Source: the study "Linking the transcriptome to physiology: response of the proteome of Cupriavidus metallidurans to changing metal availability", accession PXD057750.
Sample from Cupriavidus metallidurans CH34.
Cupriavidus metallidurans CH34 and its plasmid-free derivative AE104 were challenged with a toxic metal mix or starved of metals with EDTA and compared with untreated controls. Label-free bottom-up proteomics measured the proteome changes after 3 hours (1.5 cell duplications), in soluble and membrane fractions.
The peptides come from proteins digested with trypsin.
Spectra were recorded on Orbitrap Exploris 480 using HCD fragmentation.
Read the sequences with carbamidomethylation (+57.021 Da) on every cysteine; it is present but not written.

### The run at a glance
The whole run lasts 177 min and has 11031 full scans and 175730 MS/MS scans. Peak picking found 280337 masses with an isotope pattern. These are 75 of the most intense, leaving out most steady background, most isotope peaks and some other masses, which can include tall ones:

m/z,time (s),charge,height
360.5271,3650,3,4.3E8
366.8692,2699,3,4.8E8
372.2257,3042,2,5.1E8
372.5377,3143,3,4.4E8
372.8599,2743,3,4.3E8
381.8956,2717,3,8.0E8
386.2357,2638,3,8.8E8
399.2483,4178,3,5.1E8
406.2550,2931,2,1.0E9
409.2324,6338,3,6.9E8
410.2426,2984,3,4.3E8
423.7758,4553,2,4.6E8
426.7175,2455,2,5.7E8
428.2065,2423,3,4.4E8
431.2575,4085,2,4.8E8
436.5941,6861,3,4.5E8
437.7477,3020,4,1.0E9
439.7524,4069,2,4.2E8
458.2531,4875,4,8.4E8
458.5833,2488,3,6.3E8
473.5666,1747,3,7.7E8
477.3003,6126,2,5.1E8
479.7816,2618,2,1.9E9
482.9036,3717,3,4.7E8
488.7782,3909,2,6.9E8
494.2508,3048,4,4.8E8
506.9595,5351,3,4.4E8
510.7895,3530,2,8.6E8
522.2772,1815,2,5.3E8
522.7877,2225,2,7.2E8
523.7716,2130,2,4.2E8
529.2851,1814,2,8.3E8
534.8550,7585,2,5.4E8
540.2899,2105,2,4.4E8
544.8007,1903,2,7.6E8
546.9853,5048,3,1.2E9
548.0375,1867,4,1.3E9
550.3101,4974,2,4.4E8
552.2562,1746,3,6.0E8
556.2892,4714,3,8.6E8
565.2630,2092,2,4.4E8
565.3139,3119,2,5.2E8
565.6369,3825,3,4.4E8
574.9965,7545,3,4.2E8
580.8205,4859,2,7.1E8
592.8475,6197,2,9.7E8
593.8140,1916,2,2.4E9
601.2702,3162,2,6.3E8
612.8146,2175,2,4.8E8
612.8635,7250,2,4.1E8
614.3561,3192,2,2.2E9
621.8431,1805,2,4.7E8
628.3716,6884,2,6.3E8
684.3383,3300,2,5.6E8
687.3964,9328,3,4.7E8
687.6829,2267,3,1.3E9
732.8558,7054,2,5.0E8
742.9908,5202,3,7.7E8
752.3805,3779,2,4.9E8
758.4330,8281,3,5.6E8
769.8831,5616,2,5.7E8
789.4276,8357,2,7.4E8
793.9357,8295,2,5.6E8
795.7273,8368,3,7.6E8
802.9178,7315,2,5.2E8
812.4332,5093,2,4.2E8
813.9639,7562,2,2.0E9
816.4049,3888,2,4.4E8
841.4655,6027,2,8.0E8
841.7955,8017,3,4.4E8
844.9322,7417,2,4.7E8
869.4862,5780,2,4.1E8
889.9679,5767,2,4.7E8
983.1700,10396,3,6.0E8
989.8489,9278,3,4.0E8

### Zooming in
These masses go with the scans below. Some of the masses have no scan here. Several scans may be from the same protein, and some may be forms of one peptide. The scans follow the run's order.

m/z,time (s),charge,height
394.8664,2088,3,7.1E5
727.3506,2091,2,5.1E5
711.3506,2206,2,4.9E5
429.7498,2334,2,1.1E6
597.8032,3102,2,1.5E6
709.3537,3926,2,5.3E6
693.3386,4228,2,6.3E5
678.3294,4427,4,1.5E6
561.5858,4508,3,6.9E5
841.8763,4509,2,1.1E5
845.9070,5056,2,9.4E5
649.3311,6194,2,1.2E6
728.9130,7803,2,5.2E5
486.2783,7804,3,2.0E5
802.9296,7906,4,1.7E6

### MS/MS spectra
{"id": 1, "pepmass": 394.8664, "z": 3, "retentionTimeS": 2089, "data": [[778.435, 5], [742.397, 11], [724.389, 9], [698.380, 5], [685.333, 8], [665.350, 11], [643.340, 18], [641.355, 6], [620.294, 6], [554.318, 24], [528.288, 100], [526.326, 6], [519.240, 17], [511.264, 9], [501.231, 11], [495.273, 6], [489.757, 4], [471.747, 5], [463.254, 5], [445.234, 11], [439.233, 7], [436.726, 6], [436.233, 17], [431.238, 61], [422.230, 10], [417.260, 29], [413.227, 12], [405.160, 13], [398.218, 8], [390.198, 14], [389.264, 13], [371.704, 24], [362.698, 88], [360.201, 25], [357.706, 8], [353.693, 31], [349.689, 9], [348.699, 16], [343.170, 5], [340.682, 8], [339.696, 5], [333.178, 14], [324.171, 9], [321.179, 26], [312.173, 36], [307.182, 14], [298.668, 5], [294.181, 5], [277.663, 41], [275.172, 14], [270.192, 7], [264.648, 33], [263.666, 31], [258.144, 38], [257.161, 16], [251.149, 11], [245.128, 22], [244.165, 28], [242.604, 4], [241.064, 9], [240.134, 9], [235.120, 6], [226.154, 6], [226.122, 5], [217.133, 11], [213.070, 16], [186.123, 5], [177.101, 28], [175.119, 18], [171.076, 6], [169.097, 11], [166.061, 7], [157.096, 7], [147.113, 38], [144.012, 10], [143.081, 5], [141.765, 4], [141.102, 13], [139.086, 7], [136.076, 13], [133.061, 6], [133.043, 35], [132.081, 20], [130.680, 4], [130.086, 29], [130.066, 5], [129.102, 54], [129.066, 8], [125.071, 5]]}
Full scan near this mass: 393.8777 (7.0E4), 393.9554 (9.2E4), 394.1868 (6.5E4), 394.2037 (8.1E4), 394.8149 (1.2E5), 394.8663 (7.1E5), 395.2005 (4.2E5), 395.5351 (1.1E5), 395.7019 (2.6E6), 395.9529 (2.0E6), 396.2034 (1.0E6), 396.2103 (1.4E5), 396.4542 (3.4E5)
Leading candidate: CPFLHPAGAGR
Est. probability: 0.99
Source protein: Catalase-peroxidase (katG, Q1LC96)
Annotated peaks: 175.12 = y1, 360.20 = y4, 431.24 = y5, 528.29 = y6, 264.65 = y6++, 665.35 = y7, 333.18 = y7++, 778.44 = y8, 463.25 = y9++, 405.16 = b3, 343.17 = y4-NH3, 511.26 = y6-NH3, 133.04 = a1, 398.22 = int FLH, 495.27 = int PFLH
Another precursor seems to contribute: RLFHSTFATEDQK, charge 4, m/z 395.70; its peaks: 147.11 = y1, 270.19 = b2, 275.17 = y2, 390.20 = y3, 417.26 = b3, 519.24 = y4, 554.32 = b4, 620.29 = y5, 641.36 = b5, 742.40 = b6

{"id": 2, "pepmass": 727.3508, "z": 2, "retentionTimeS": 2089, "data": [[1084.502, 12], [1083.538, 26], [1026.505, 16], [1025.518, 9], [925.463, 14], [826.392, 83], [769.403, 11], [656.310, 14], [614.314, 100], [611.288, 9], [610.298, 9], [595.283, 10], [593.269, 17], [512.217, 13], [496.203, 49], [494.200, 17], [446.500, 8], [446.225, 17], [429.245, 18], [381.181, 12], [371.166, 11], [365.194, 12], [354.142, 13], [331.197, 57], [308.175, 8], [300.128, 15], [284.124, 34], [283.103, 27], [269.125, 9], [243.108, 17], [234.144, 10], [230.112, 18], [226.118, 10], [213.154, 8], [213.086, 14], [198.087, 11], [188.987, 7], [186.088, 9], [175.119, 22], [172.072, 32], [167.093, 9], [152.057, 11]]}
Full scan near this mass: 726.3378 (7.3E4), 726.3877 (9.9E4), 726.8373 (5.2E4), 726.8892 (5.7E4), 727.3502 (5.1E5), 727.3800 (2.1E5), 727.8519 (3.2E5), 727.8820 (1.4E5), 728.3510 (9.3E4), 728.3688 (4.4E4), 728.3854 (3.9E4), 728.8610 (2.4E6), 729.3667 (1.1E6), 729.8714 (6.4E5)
Leading candidate: GNAGAGTVPDPADPSK
Est. probability: 0.99
Source protein: Catalase-peroxidase (katG, Q1LC96)
Annotated peaks: 234.14 = y2, 331.20 = y3, 446.23 = y4, 614.31 = y6, 826.39 = y8, 925.46 = y9, 1026.51 = y10, 1083.54 = y11, 172.07 = b2, 243.11 = b3, 300.13 = b4, 371.17 = b5, 283.10 = b4-NH3, 354.14 = b5-NH3, 610.30 = b8-H2O, 186.09 = int NA, 213.09 = int PD, 230.11 = int AGT, 284.12 = int DPA, 496.20 = int PDPAD

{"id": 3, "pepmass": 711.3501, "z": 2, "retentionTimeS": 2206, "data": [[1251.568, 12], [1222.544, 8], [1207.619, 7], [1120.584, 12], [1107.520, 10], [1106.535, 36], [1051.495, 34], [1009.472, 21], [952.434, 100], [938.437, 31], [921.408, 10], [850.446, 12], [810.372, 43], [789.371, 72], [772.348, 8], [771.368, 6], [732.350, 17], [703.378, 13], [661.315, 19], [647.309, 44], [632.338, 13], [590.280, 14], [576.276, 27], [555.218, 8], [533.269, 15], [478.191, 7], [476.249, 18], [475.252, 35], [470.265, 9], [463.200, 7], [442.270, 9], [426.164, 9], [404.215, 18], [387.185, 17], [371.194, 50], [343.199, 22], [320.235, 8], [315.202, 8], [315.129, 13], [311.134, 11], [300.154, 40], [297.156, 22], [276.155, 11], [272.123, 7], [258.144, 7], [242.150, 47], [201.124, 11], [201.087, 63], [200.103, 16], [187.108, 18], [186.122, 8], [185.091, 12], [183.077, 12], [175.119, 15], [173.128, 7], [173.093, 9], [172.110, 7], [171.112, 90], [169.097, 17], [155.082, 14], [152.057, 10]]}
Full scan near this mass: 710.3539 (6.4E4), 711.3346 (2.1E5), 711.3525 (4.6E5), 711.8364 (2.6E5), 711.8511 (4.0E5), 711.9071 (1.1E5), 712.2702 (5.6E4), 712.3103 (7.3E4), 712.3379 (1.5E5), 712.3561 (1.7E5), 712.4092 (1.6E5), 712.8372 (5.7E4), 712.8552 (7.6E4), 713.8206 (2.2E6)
Leading candidate: AVAEVYGAADAQEK
Est. probability: 0.99
Source protein: Catalase-peroxidase (katG, Q1LC96)
Annotated peaks: 276.16 = y2, 404.22 = y3, 475.25 = y4, 590.28 = y5, 661.32 = y6, 732.35 = y7, 789.37 = y8, 952.43 = y9, 1051.50 = y10, 1251.57 = y12, 171.11 = b2, 242.15 = b3, 371.19 = b4, 470.27 = b5, 258.14 = y2-H2O, 387.19 = y3-NH3, 771.37 = y8-H2O, 772.35 = y8-NH3, 343.20 = a4, 172.11 = int AQ-CO, 173.09 = int AE-CO, 183.08 = int AE-H2O, 200.10 = int AQ, 201.09 = int AE, 300.15 = int VAE, 315.13 = int DAQ

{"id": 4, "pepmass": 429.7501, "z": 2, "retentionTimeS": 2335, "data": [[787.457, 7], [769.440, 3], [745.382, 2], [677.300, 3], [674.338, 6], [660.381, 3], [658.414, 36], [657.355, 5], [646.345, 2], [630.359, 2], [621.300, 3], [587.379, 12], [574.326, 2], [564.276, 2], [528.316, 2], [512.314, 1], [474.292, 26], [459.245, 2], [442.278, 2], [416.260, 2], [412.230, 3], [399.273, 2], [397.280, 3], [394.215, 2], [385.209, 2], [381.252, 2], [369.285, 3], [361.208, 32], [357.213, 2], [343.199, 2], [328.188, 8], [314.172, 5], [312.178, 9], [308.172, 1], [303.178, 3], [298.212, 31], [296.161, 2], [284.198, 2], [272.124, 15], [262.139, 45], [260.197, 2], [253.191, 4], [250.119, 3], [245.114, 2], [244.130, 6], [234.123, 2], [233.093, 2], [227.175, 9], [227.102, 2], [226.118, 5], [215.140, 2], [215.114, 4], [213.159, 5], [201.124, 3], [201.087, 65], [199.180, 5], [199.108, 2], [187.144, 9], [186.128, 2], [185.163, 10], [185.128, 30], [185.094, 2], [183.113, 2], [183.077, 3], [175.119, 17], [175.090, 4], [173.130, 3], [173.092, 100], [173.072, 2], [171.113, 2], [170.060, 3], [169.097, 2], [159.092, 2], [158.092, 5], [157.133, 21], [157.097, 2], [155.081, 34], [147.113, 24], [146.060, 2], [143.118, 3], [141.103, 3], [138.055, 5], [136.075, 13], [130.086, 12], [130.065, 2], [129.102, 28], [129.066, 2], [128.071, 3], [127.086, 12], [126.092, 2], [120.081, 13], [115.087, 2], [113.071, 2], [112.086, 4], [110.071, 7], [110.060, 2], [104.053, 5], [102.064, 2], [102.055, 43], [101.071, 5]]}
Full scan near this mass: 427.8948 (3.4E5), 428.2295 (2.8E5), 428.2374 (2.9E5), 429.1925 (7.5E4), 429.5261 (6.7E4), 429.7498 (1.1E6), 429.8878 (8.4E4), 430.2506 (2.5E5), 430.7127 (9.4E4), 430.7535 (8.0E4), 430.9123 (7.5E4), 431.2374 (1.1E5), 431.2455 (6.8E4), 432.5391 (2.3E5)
Leading candidate: AEALLVDK
Est. probability: 0.99
Source protein: Catalase-peroxidase (katG, Q1LC96)
Annotated peaks: 147.11 = y1, 262.14 = y2, 361.21 = y3, 474.29 = y4, 587.38 = y5, 658.41 = y6, 787.46 = y7, 201.09 = b2, 272.12 = b3, 385.21 = b4, 129.10 = y1-H2O, 130.09 = y1-NH3, 245.11 = y2-NH3, 343.20 = y3-H2O, 769.44 = y7-H2O, 183.08 = b2-H2O, 173.09 = a2, 244.13 = a3, 357.21 = a4, 157.13 = int AL-CO, 185.13 = int AL, 185.16 = int LV-CO, 199.18 = int LL-CO, 213.16 = int LV, 227.18 = int LL, 296.16 = int EAL-H2O, 298.21 = int ALL, 314.17 = int EAL, 328.19 = int LVD, 397.28 = int ALLV, 102.06 = E immonium

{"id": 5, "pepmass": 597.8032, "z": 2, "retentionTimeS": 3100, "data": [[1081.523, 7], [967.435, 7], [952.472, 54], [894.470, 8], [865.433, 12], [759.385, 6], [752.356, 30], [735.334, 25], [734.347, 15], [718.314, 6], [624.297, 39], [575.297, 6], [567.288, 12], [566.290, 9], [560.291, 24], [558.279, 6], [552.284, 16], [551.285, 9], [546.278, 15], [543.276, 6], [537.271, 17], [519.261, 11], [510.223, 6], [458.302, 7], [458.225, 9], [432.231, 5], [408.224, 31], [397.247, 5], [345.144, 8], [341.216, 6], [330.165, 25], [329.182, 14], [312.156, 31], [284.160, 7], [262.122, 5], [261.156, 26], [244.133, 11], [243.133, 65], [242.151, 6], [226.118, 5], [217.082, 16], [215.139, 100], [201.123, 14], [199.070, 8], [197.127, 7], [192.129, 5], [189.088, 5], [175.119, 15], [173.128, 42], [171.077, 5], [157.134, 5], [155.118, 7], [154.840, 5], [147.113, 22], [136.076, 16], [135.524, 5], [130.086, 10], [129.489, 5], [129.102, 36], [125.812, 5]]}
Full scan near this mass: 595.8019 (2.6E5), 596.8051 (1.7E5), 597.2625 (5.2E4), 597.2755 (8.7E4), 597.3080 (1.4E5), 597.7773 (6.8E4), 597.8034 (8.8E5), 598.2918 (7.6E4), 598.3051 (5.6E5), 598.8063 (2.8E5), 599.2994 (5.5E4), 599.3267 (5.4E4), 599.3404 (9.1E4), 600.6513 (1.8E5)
Leading candidate: LESIQSEFNK
Est. probability: 0.99
Source protein: Catalase-peroxidase (katG, Q1LC96)
Annotated peaks: 147.11 = y1, 261.16 = y2, 408.22 = y3, 537.27 = y4, 624.30 = y5, 752.36 = y6, 865.43 = y7, 952.47 = y8, 1081.52 = y9, 243.13 = b2, 330.17 = b3, 129.10 = y1-H2O, 130.09 = y1-NH3, 519.26 = y4-H2O, 734.35 = y6-H2O, 735.33 = y6-NH3, 312.16 = b3-H2O, 215.14 = a2, 173.13 = int SI-CO, 189.09 = int ES-CO, 199.07 = int ES-H2O, 201.12 = int SI, 217.08 = int ES, 242.15 = int IQ, 329.18 = int SIQ, 458.23 = int ESIQ

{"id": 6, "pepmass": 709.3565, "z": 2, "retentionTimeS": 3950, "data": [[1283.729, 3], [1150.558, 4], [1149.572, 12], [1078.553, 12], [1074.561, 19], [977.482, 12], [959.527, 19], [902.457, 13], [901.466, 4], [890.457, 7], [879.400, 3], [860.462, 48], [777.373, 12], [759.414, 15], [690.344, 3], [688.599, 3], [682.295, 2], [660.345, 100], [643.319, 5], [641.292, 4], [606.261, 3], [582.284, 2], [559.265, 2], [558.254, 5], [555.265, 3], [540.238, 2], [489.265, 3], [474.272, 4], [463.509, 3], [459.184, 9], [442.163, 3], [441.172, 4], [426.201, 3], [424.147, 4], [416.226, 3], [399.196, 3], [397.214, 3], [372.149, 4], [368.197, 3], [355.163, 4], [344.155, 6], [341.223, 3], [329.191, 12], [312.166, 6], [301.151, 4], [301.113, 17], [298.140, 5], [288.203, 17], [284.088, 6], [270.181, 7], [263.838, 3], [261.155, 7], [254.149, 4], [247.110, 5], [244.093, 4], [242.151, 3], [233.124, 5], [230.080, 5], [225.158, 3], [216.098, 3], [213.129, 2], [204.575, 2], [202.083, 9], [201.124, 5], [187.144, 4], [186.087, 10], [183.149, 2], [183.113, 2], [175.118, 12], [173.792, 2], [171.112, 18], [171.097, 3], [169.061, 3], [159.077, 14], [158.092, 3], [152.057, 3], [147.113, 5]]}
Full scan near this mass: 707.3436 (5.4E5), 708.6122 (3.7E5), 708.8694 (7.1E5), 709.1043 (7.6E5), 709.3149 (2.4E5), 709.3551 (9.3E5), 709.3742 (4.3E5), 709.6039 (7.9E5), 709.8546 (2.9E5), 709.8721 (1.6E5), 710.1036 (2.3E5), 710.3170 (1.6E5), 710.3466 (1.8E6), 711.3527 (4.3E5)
Leading candidate: SAGQDVTVPFSPGR
Est. probability: 0.99
Source protein: Catalase-peroxidase (katG, Q1LC96)
Annotated peaks: 175.12 = y1, 329.19 = y3, 416.23 = y4, 660.35 = y6, 759.41 = y7, 860.46 = y8, 959.53 = y9, 1074.56 = y10, 159.08 = b2, 216.10 = b3, 344.16 = b4, 459.18 = b5, 558.25 = b6, 158.09 = y1-NH3, 312.17 = y3-NH3, 399.20 = y4-NH3, 643.32 = y6-NH3, 441.17 = b5-H2O, 540.24 = b6-H2O, 641.29 = b7-H2O, 183.11 = int VT-H2O, 186.09 = int GQ, 201.12 = int VT, 244.09 = int QD, 301.11 = int GQD, 372.15 = int AGQD

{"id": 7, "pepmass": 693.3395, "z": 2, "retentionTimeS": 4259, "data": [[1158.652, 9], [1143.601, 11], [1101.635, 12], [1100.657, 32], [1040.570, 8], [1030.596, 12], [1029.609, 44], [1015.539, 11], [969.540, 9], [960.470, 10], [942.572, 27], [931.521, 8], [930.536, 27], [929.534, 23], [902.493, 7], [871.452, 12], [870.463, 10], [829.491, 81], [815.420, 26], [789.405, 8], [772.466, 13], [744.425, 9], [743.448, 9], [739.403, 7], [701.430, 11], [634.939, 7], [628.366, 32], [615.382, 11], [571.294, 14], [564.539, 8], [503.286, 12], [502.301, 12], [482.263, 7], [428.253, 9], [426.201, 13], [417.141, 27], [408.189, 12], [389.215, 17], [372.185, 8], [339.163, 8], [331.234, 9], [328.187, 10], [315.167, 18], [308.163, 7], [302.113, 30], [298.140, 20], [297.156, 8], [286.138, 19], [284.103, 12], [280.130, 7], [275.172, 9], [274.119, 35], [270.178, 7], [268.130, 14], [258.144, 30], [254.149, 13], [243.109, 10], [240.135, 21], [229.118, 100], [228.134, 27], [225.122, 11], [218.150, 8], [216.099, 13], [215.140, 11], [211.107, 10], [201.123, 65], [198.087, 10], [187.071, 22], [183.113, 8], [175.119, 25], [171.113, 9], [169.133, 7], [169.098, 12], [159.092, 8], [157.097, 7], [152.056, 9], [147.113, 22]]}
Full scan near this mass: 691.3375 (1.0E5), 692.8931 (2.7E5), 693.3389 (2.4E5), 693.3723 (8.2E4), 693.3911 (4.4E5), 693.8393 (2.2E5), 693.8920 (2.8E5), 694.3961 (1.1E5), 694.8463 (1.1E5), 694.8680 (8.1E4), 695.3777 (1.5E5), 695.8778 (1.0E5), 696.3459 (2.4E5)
Leading candidate: DWDVNQPAELAK
Est. probability: 0.99
Source protein: Catalase-peroxidase (katG, Q1LC96)
Annotated peaks: 147.11 = y1, 218.15 = y2, 331.23 = y3, 628.37 = y6, 870.46 = y8, 969.54 = y9, 302.11 = b2, 417.14 = b3, 201.12 = y2-NH3, 739.40 = y7-NH3, 284.10 = b2-H2O, 274.12 = a2, 280.13 = int PAE-H2O, 297.16 = int QPA, 298.14 = int PAE, 426.20 = int QPAE, 482.26 = int PAELA, 159.09 = W immonium
Another precursor seems to contribute: VEVQSVQILNQK, charge 2, m/z 692.89; its peaks: 229.12 = b2, 275.17 = y2, 328.19 = b3, 389.22 = y3, 502.30 = y4, 615.38 = y5

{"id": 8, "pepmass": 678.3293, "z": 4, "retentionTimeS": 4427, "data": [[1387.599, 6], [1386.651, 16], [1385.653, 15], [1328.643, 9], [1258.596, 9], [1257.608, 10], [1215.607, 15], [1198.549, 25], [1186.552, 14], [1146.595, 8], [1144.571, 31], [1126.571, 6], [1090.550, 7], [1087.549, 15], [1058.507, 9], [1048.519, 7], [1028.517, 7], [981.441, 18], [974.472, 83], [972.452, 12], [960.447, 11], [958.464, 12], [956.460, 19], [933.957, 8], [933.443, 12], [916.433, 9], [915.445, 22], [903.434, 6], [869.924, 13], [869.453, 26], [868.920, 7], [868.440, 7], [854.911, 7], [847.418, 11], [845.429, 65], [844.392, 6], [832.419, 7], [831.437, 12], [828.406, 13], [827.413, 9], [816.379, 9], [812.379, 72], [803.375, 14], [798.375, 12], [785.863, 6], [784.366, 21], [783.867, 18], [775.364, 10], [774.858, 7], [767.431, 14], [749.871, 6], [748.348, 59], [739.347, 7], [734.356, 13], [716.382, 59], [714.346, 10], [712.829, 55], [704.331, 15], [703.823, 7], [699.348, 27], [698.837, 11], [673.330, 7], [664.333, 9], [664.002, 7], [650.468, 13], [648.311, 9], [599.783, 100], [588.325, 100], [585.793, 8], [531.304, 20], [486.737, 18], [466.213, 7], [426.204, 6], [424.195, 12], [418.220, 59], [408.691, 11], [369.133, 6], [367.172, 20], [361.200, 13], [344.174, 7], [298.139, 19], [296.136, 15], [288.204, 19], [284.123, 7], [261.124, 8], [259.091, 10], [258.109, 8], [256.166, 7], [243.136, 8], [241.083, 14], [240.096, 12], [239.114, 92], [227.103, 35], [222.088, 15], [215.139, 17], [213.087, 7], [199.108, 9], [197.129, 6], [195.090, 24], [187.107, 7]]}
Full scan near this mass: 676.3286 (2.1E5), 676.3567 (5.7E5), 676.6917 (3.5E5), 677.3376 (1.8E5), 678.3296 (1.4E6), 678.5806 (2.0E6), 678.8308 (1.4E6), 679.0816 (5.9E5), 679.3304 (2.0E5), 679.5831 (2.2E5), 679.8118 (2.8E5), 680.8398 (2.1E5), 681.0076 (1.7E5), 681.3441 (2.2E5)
Leading candidate: THGAGPASHVGPEPEAAGLEEQGLGWR
Est. probability: 0.99
Source protein: Catalase-peroxidase (katG, Q1LC96)
Annotated peaks: 361.20 = y2, 418.22 = y3, 531.30 = y4, 588.33 = y5, 716.38 = y6, 845.43 = y7, 974.47 = y8, 1087.55 = y9, 1144.57 = y10, 1215.61 = y11, 869.92 = y16++, 239.11 = b2, 296.14 = b3, 367.17 = b4, 424.20 = b5, 261.12 = b6++, 816.38 = b9, 408.69 = b9++, 915.45 = b10, 972.45 = b11, 486.74 = b11++, 1198.55 = b13, 599.78 = b13++, 648.31 = b14++, 712.83 = b15++, 748.35 = b16++, 783.87 = b17++, 812.38 = b18++, 868.92 = b19++, 933.44 = b20++, 344.17 = y2-NH3, 699.35 = y6-NH3, 827.41 = y7-H2O, 828.41 = y7-NH3, 956.46 = y8-H2O, 1126.57 = y10-H2O, 798.38 = b9-H2O, 703.82 = b15-H2O++, 739.35 = b16-H2O++, 774.86 = b17-H2O++, 803.38 = b18-H2O++, 195.09 = int HG, 199.11 = int PE-CO, 215.14 = int LE-CO, 227.10 = int PE, 240.10 = int EQ-H2O, 241.08 = int EE-H2O, 243.14 = int LE, 258.11 = int EQ, 259.09 = int EE, 284.12 = int GPE, 298.14 = int PEA, 775.36 = b17-H2O++ iso1, 784.37 = b17++ iso1

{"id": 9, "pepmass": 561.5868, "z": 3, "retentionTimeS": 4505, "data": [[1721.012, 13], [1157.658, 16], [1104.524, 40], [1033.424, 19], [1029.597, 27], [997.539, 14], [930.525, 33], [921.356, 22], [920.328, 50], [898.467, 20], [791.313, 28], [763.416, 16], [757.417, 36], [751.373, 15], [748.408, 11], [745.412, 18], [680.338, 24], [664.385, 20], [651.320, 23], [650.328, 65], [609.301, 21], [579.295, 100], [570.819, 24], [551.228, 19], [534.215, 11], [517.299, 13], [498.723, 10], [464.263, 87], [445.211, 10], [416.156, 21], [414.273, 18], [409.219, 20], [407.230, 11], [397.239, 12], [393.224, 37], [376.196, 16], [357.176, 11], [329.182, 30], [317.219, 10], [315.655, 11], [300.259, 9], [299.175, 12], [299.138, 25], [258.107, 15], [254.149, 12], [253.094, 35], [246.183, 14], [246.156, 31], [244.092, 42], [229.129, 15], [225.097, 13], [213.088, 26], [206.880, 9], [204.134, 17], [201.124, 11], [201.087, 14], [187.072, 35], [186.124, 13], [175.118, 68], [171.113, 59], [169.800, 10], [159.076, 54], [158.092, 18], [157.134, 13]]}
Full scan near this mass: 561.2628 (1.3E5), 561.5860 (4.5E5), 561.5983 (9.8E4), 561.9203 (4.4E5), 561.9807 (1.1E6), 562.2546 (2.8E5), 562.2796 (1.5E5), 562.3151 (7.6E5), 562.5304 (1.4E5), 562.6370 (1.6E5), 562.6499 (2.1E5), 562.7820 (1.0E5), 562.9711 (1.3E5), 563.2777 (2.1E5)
Leading candidate: YYDHPDELADAFAR
Est. probability: 0.99
Source protein: Catalase-peroxidase (katG, Q1LC96)
Annotated peaks: 175.12 = y1, 246.16 = y2, 393.22 = y3, 464.26 = y4, 579.30 = y5, 650.33 = y6, 763.42 = y7, 1104.52 = y10, 791.31 = b6, 920.33 = b7, 1033.42 = b8, 158.09 = y1-NH3, 229.13 = y2-NH3, 376.20 = y3-NH3, 745.41 = y7-H2O, 299.14 = a2, 159.08 = int AD-CO, 187.07 = int AD, 213.09 = int PD, 225.10 = int DH-CO, 253.09 = int DH, 258.11 = int ADA, 416.16 = int YDH

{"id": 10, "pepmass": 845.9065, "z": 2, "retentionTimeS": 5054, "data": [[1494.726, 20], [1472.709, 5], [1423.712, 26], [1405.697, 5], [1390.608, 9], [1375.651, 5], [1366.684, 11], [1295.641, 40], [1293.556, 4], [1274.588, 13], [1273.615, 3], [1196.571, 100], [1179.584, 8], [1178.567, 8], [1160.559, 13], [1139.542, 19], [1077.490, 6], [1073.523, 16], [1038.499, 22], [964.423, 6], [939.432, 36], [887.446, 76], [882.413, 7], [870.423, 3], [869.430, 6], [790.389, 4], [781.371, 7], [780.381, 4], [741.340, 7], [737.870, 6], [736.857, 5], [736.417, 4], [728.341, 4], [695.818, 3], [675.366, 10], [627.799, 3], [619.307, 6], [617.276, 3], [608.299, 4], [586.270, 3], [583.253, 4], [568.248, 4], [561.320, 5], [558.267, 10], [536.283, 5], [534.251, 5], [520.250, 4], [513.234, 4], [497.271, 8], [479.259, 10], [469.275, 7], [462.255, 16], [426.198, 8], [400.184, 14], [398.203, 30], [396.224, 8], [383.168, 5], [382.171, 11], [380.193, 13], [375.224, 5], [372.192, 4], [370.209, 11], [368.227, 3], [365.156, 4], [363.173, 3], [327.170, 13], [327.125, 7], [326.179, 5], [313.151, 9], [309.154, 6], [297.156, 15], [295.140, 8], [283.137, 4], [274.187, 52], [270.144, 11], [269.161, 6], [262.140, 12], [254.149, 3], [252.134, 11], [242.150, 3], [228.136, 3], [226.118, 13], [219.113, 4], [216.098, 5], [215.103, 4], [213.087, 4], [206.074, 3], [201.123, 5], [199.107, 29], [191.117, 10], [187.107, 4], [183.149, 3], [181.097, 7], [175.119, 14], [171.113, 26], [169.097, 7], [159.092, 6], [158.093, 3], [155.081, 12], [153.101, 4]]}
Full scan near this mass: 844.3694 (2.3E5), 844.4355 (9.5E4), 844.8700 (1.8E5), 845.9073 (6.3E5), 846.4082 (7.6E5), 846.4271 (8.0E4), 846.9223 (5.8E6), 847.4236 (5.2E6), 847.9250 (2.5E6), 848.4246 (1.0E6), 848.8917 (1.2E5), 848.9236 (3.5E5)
Leading candidate: FAPTNSWPDNVSLDK
Est. probability: 0.99
Source protein: Catalase-peroxidase (katG, Q1LC96)
Annotated peaks: 262.14 = y2, 375.22 = y3, 462.26 = y4, 561.32 = y5, 675.37 = y6, 790.39 = y7, 887.45 = y8, 1073.52 = y9, 1160.56 = y10, 1274.59 = y11, 1375.65 = y12, 1472.71 = y13, 736.86 = y13++, 219.11 = b2, 869.43 = y8-H2O, 870.42 = y8-NH3, 728.34 = y13-NH3++, 191.12 = a2, 252.13 = int APT-H2O, 270.14 = int APT, 295.14 = int PTN-H2O, 313.15 = int PTN, 400.18 = int PTNS, 426.20 = int PDNV, 159.09 = W immonium

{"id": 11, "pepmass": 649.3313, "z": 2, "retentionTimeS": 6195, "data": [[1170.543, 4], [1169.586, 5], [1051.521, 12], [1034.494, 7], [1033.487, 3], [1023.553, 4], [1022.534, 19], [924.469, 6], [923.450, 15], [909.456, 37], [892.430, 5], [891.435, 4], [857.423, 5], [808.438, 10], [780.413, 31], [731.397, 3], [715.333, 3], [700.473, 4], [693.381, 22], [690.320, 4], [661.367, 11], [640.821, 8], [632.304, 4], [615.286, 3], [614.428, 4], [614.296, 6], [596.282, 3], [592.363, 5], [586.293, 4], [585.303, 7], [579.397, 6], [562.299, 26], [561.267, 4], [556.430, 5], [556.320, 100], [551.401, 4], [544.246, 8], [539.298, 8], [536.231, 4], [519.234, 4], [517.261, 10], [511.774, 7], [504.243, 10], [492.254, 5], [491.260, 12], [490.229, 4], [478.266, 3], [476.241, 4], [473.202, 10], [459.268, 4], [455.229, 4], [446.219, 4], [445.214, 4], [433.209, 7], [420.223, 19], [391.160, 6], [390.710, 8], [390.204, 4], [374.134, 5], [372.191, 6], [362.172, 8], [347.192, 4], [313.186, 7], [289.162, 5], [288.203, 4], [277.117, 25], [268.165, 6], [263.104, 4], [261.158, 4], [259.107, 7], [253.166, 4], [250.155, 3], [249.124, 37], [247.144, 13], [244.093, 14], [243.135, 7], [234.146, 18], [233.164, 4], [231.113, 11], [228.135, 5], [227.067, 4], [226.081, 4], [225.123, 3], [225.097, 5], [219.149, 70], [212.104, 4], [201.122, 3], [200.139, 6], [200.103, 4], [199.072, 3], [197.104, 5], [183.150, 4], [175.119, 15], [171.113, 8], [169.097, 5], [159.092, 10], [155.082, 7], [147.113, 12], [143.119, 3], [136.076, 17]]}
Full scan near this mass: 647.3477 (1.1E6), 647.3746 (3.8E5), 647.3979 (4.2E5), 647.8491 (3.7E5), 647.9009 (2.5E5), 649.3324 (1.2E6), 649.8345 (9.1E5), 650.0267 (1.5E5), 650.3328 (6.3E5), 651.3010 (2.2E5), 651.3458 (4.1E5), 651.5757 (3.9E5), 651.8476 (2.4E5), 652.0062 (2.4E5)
Leading candidate: FVQDFVAAWSK
Est. probability: 0.99
Source protein: Catalase-peroxidase (katG, Q1LC96)
Annotated peaks: 147.11 = y1, 234.15 = y2, 420.22 = y3, 491.26 = y4, 562.30 = y5, 661.37 = y6, 808.44 = y7, 1051.52 = y9, 247.14 = b2, 490.23 = b4, 1034.49 = y9-NH3, 517.26 = y9-H2O++, 473.20 = b4-NH3, 219.15 = a2, 640.82 = precursor-NH3++, 362.17 = int DFV, 391.16 = int QDF, 433.21 = int DFVA, 159.09 = W immonium

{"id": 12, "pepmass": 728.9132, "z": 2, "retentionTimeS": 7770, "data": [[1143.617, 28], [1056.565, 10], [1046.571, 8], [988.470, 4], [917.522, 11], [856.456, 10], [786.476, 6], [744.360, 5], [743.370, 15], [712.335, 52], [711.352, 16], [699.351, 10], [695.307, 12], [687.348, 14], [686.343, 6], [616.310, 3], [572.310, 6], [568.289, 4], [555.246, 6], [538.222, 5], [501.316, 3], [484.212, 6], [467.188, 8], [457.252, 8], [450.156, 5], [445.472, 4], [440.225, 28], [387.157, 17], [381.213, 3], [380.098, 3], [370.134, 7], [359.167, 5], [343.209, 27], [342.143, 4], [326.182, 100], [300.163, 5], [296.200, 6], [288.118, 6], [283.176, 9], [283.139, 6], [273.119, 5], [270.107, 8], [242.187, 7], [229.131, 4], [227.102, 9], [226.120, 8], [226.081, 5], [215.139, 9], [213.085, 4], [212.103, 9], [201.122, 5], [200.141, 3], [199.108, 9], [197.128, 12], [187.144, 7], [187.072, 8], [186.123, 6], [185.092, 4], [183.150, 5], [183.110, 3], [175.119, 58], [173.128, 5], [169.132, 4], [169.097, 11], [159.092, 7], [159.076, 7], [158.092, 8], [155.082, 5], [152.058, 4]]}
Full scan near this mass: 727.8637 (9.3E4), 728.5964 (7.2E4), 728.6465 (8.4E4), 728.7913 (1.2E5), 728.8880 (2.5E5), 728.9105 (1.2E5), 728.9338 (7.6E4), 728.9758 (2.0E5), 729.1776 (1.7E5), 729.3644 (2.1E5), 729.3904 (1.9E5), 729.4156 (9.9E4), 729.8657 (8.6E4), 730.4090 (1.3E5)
Leading candidate: LTVPEMTALVGGLR
Est. probability: 0.99
Source protein: Catalase-peroxidase (katG, Q1LC96)
Annotated peaks: 175.12 = y1, 501.32 = y5, 786.48 = y8, 917.52 = y9, 1046.57 = y10, 1143.62 = y11, 572.31 = y11++, 215.14 = b2, 158.09 = y1-NH3, 197.13 = b2-H2O, 296.20 = b3-H2O, 187.14 = a2

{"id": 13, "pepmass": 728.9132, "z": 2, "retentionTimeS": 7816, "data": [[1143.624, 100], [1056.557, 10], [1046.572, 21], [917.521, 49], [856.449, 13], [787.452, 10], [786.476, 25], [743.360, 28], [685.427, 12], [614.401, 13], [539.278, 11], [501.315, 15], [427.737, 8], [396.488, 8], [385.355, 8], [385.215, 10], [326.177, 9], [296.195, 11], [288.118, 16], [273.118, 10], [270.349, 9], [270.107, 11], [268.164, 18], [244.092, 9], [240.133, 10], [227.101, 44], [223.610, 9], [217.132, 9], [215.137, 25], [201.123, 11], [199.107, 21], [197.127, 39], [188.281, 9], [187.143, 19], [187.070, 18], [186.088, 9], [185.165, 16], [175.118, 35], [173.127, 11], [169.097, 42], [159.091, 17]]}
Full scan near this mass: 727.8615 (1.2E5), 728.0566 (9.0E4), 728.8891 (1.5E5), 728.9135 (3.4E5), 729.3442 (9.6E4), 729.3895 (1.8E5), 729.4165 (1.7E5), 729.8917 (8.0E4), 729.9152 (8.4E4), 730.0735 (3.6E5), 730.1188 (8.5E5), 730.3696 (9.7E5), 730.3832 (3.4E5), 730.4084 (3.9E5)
Same precursor as scan 12. Shared peaks include scan 12's b2, y1, y5, y8, y9, y10 and y11.
Leading candidate: LTVPEMTALVGGLR
Est. probability: 0.99
Source protein: Catalase-peroxidase (katG, Q1LC96)
Annotated peaks: 175.12 = y1, 501.32 = y5, 614.40 = y6, 685.43 = y7, 786.48 = y8, 917.52 = y9, 1046.57 = y10, 1143.62 = y11, 215.14 = b2, 385.22 = y4-NH3, 197.13 = b2-H2O, 296.20 = b3-H2O, 187.14 = a2, 173.13 = int TV-CO, 199.11 = int PE-CO, 201.12 = int TV, 227.10 = int PE

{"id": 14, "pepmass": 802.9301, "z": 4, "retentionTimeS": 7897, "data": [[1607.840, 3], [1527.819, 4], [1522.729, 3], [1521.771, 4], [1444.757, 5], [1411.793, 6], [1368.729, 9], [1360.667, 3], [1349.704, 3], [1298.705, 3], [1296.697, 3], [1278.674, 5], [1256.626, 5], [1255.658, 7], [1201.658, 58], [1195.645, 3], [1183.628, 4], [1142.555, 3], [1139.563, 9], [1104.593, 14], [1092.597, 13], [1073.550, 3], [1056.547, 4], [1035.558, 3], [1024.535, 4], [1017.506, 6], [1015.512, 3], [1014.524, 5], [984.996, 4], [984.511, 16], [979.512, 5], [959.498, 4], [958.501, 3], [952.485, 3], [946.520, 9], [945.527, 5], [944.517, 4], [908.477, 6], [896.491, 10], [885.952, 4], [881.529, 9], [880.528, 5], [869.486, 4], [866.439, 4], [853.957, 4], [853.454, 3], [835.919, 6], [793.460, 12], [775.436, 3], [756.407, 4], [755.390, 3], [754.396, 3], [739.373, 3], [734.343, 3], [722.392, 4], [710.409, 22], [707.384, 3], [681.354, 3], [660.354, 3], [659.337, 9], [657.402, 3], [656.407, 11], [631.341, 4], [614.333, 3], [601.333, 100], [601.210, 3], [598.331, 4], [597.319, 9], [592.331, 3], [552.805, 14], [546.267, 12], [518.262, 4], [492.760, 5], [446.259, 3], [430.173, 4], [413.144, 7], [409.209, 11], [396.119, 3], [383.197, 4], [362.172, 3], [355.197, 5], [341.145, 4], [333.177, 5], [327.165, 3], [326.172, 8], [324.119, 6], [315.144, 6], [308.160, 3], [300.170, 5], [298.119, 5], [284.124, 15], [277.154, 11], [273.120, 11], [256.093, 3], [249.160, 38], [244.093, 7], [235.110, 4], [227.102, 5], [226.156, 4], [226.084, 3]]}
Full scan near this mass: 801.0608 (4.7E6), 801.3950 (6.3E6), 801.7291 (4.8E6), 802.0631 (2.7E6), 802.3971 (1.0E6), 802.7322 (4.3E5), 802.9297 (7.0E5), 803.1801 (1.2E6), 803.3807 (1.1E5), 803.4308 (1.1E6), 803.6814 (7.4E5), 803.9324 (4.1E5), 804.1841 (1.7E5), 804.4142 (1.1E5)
Leading candidate: YLGPEVPKEELLWQDPIPPVDHPLIDAK
Est. probability: 0.99
Source protein: Catalase-peroxidase (katG, Q1LC96)
Annotated peaks: 333.18 = y3, 446.26 = y4, 656.41 = y6, 793.46 = y7, 908.48 = y8, 1104.59 = y10, 552.81 = y10++, 1201.66 = y11, 601.33 = y11++, 1411.79 = y13, 614.33 = y16+++, 277.15 = b2, 659.34 = b6, 756.41 = b7, 1142.56 = b10, 1255.66 = b11, 1368.73 = b12, 959.50 = b25+++, 775.44 = y7-H2O, 1183.63 = y11-H2O, 592.33 = y11-H2O++, 755.39 = y14-NH3++, 249.16 = a2, 631.34 = a6, 226.16 = int PK, 227.10 = int PE, 244.09 = int QD, 284.12 = int GPE, 300.17 = int LW, 308.16 = int PEV-H2O, 315.14 = int WQ, 326.17 = int PEV, 341.15 = int QDP, 355.20 = int PKE, 409.21 = int PPVD, 430.17 = int WQD, 546.27 = int PPVDH, 597.32 = int PKEEL, 710.41 = int PKEELL

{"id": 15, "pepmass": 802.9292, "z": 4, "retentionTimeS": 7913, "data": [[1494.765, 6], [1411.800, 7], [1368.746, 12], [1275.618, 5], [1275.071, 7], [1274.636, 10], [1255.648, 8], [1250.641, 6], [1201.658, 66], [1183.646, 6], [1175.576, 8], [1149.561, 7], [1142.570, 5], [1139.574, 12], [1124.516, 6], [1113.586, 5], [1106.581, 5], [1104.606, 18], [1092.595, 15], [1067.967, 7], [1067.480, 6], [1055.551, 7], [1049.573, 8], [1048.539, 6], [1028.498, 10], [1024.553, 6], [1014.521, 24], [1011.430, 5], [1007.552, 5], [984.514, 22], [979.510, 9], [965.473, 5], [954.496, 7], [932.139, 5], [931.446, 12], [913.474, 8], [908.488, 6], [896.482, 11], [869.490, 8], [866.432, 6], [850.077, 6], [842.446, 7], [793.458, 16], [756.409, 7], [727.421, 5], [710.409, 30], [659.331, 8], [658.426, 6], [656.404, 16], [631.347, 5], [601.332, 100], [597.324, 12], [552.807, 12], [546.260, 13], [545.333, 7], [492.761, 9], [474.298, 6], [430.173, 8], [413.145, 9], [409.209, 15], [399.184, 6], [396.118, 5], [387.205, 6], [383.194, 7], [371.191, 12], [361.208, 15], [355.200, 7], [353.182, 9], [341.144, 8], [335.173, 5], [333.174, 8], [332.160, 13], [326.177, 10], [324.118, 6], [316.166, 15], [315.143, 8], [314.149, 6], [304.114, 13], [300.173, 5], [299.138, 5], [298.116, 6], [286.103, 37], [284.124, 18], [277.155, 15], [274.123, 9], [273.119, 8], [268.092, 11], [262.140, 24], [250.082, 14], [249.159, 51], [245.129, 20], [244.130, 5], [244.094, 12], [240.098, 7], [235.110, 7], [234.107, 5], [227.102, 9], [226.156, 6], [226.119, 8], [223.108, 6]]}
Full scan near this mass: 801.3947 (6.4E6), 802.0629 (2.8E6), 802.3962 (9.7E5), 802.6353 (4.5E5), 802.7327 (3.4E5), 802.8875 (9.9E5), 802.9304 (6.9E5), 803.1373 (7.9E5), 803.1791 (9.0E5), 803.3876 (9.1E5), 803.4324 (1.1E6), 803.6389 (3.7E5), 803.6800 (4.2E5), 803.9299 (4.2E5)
Same precursor as scan 14 and at about the same time. Shared peaks include scan 14's y6, y7, y8, y10, y10++, y11, y11++ and y13.
Leading candidate: YLGPEVPKEELLWQDPIPPVDHPLIDAK
Est. probability: 0.90
Source protein: Catalase-peroxidase (katG, Q1LC96)
Annotated peaks: 333.17 = y3, 656.40 = y6, 793.46 = y7, 908.49 = y8, 1007.55 = y9, 1104.61 = y10, 552.81 = y10++, 1201.66 = y11, 601.33 = y11++, 1411.80 = y13, 277.16 = b2, 659.33 = b6, 1142.57 = b10, 1255.65 = b11, 1368.75 = b12, 1183.65 = y11-H2O, 316.17 = b3-H2O, 249.16 = a2, 631.35 = a6, 284.12 = int GPE, 341.14 = int QDP, 355.20 = int PKE, 383.19 = int GPEV, 409.21 = int PPVD, 430.17 = int WQD, 597.32 = int PKEEL, 710.41 = int PKEELL

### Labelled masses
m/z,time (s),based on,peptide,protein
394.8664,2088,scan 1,CPFLHPAGAGR,katG
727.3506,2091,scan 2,GNAGAGTVPDPADPSK,katG
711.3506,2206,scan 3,AVAEVYGAADAQEK,katG
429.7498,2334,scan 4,AEALLVDK,katG
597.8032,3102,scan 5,LESIQSEFNK,katG
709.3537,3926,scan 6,SAGQDVTVPFSPGR,katG
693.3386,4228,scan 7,DWDVNQPAELAK,katG
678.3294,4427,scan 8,THGAGPASHVGPEPEAAGLEEQGLGWR,katG
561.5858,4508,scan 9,YYDHPDELADAFAR,katG
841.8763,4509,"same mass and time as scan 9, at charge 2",YYDHPDELADAFAR,katG
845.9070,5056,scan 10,FAPTNSWPDNVSLDK,katG
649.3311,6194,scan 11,FVQDFVAAWSK,katG
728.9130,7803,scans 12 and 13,LTVPEMTALVGGLR,katG
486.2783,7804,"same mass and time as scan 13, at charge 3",LTVPEMTALVGGLR,katG
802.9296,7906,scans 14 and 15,YLGPEVPKEELLWQDPIPPVDHPLIDAK,katG

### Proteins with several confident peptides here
- Scans 1, 2, 3, 4, 5, 6, 7, 8, 9, 10, 11, 12, 13, 14 and 15: 13 peptides of Catalase-peroxidase (katG, Q1LC96). These scans cover residues 7-17, 113-127, 260-286, 342-357, 383-396, 412-439, 490-501, 506-515, 543-556, 591-598, 604-617 and 692-716 of its 726 residues.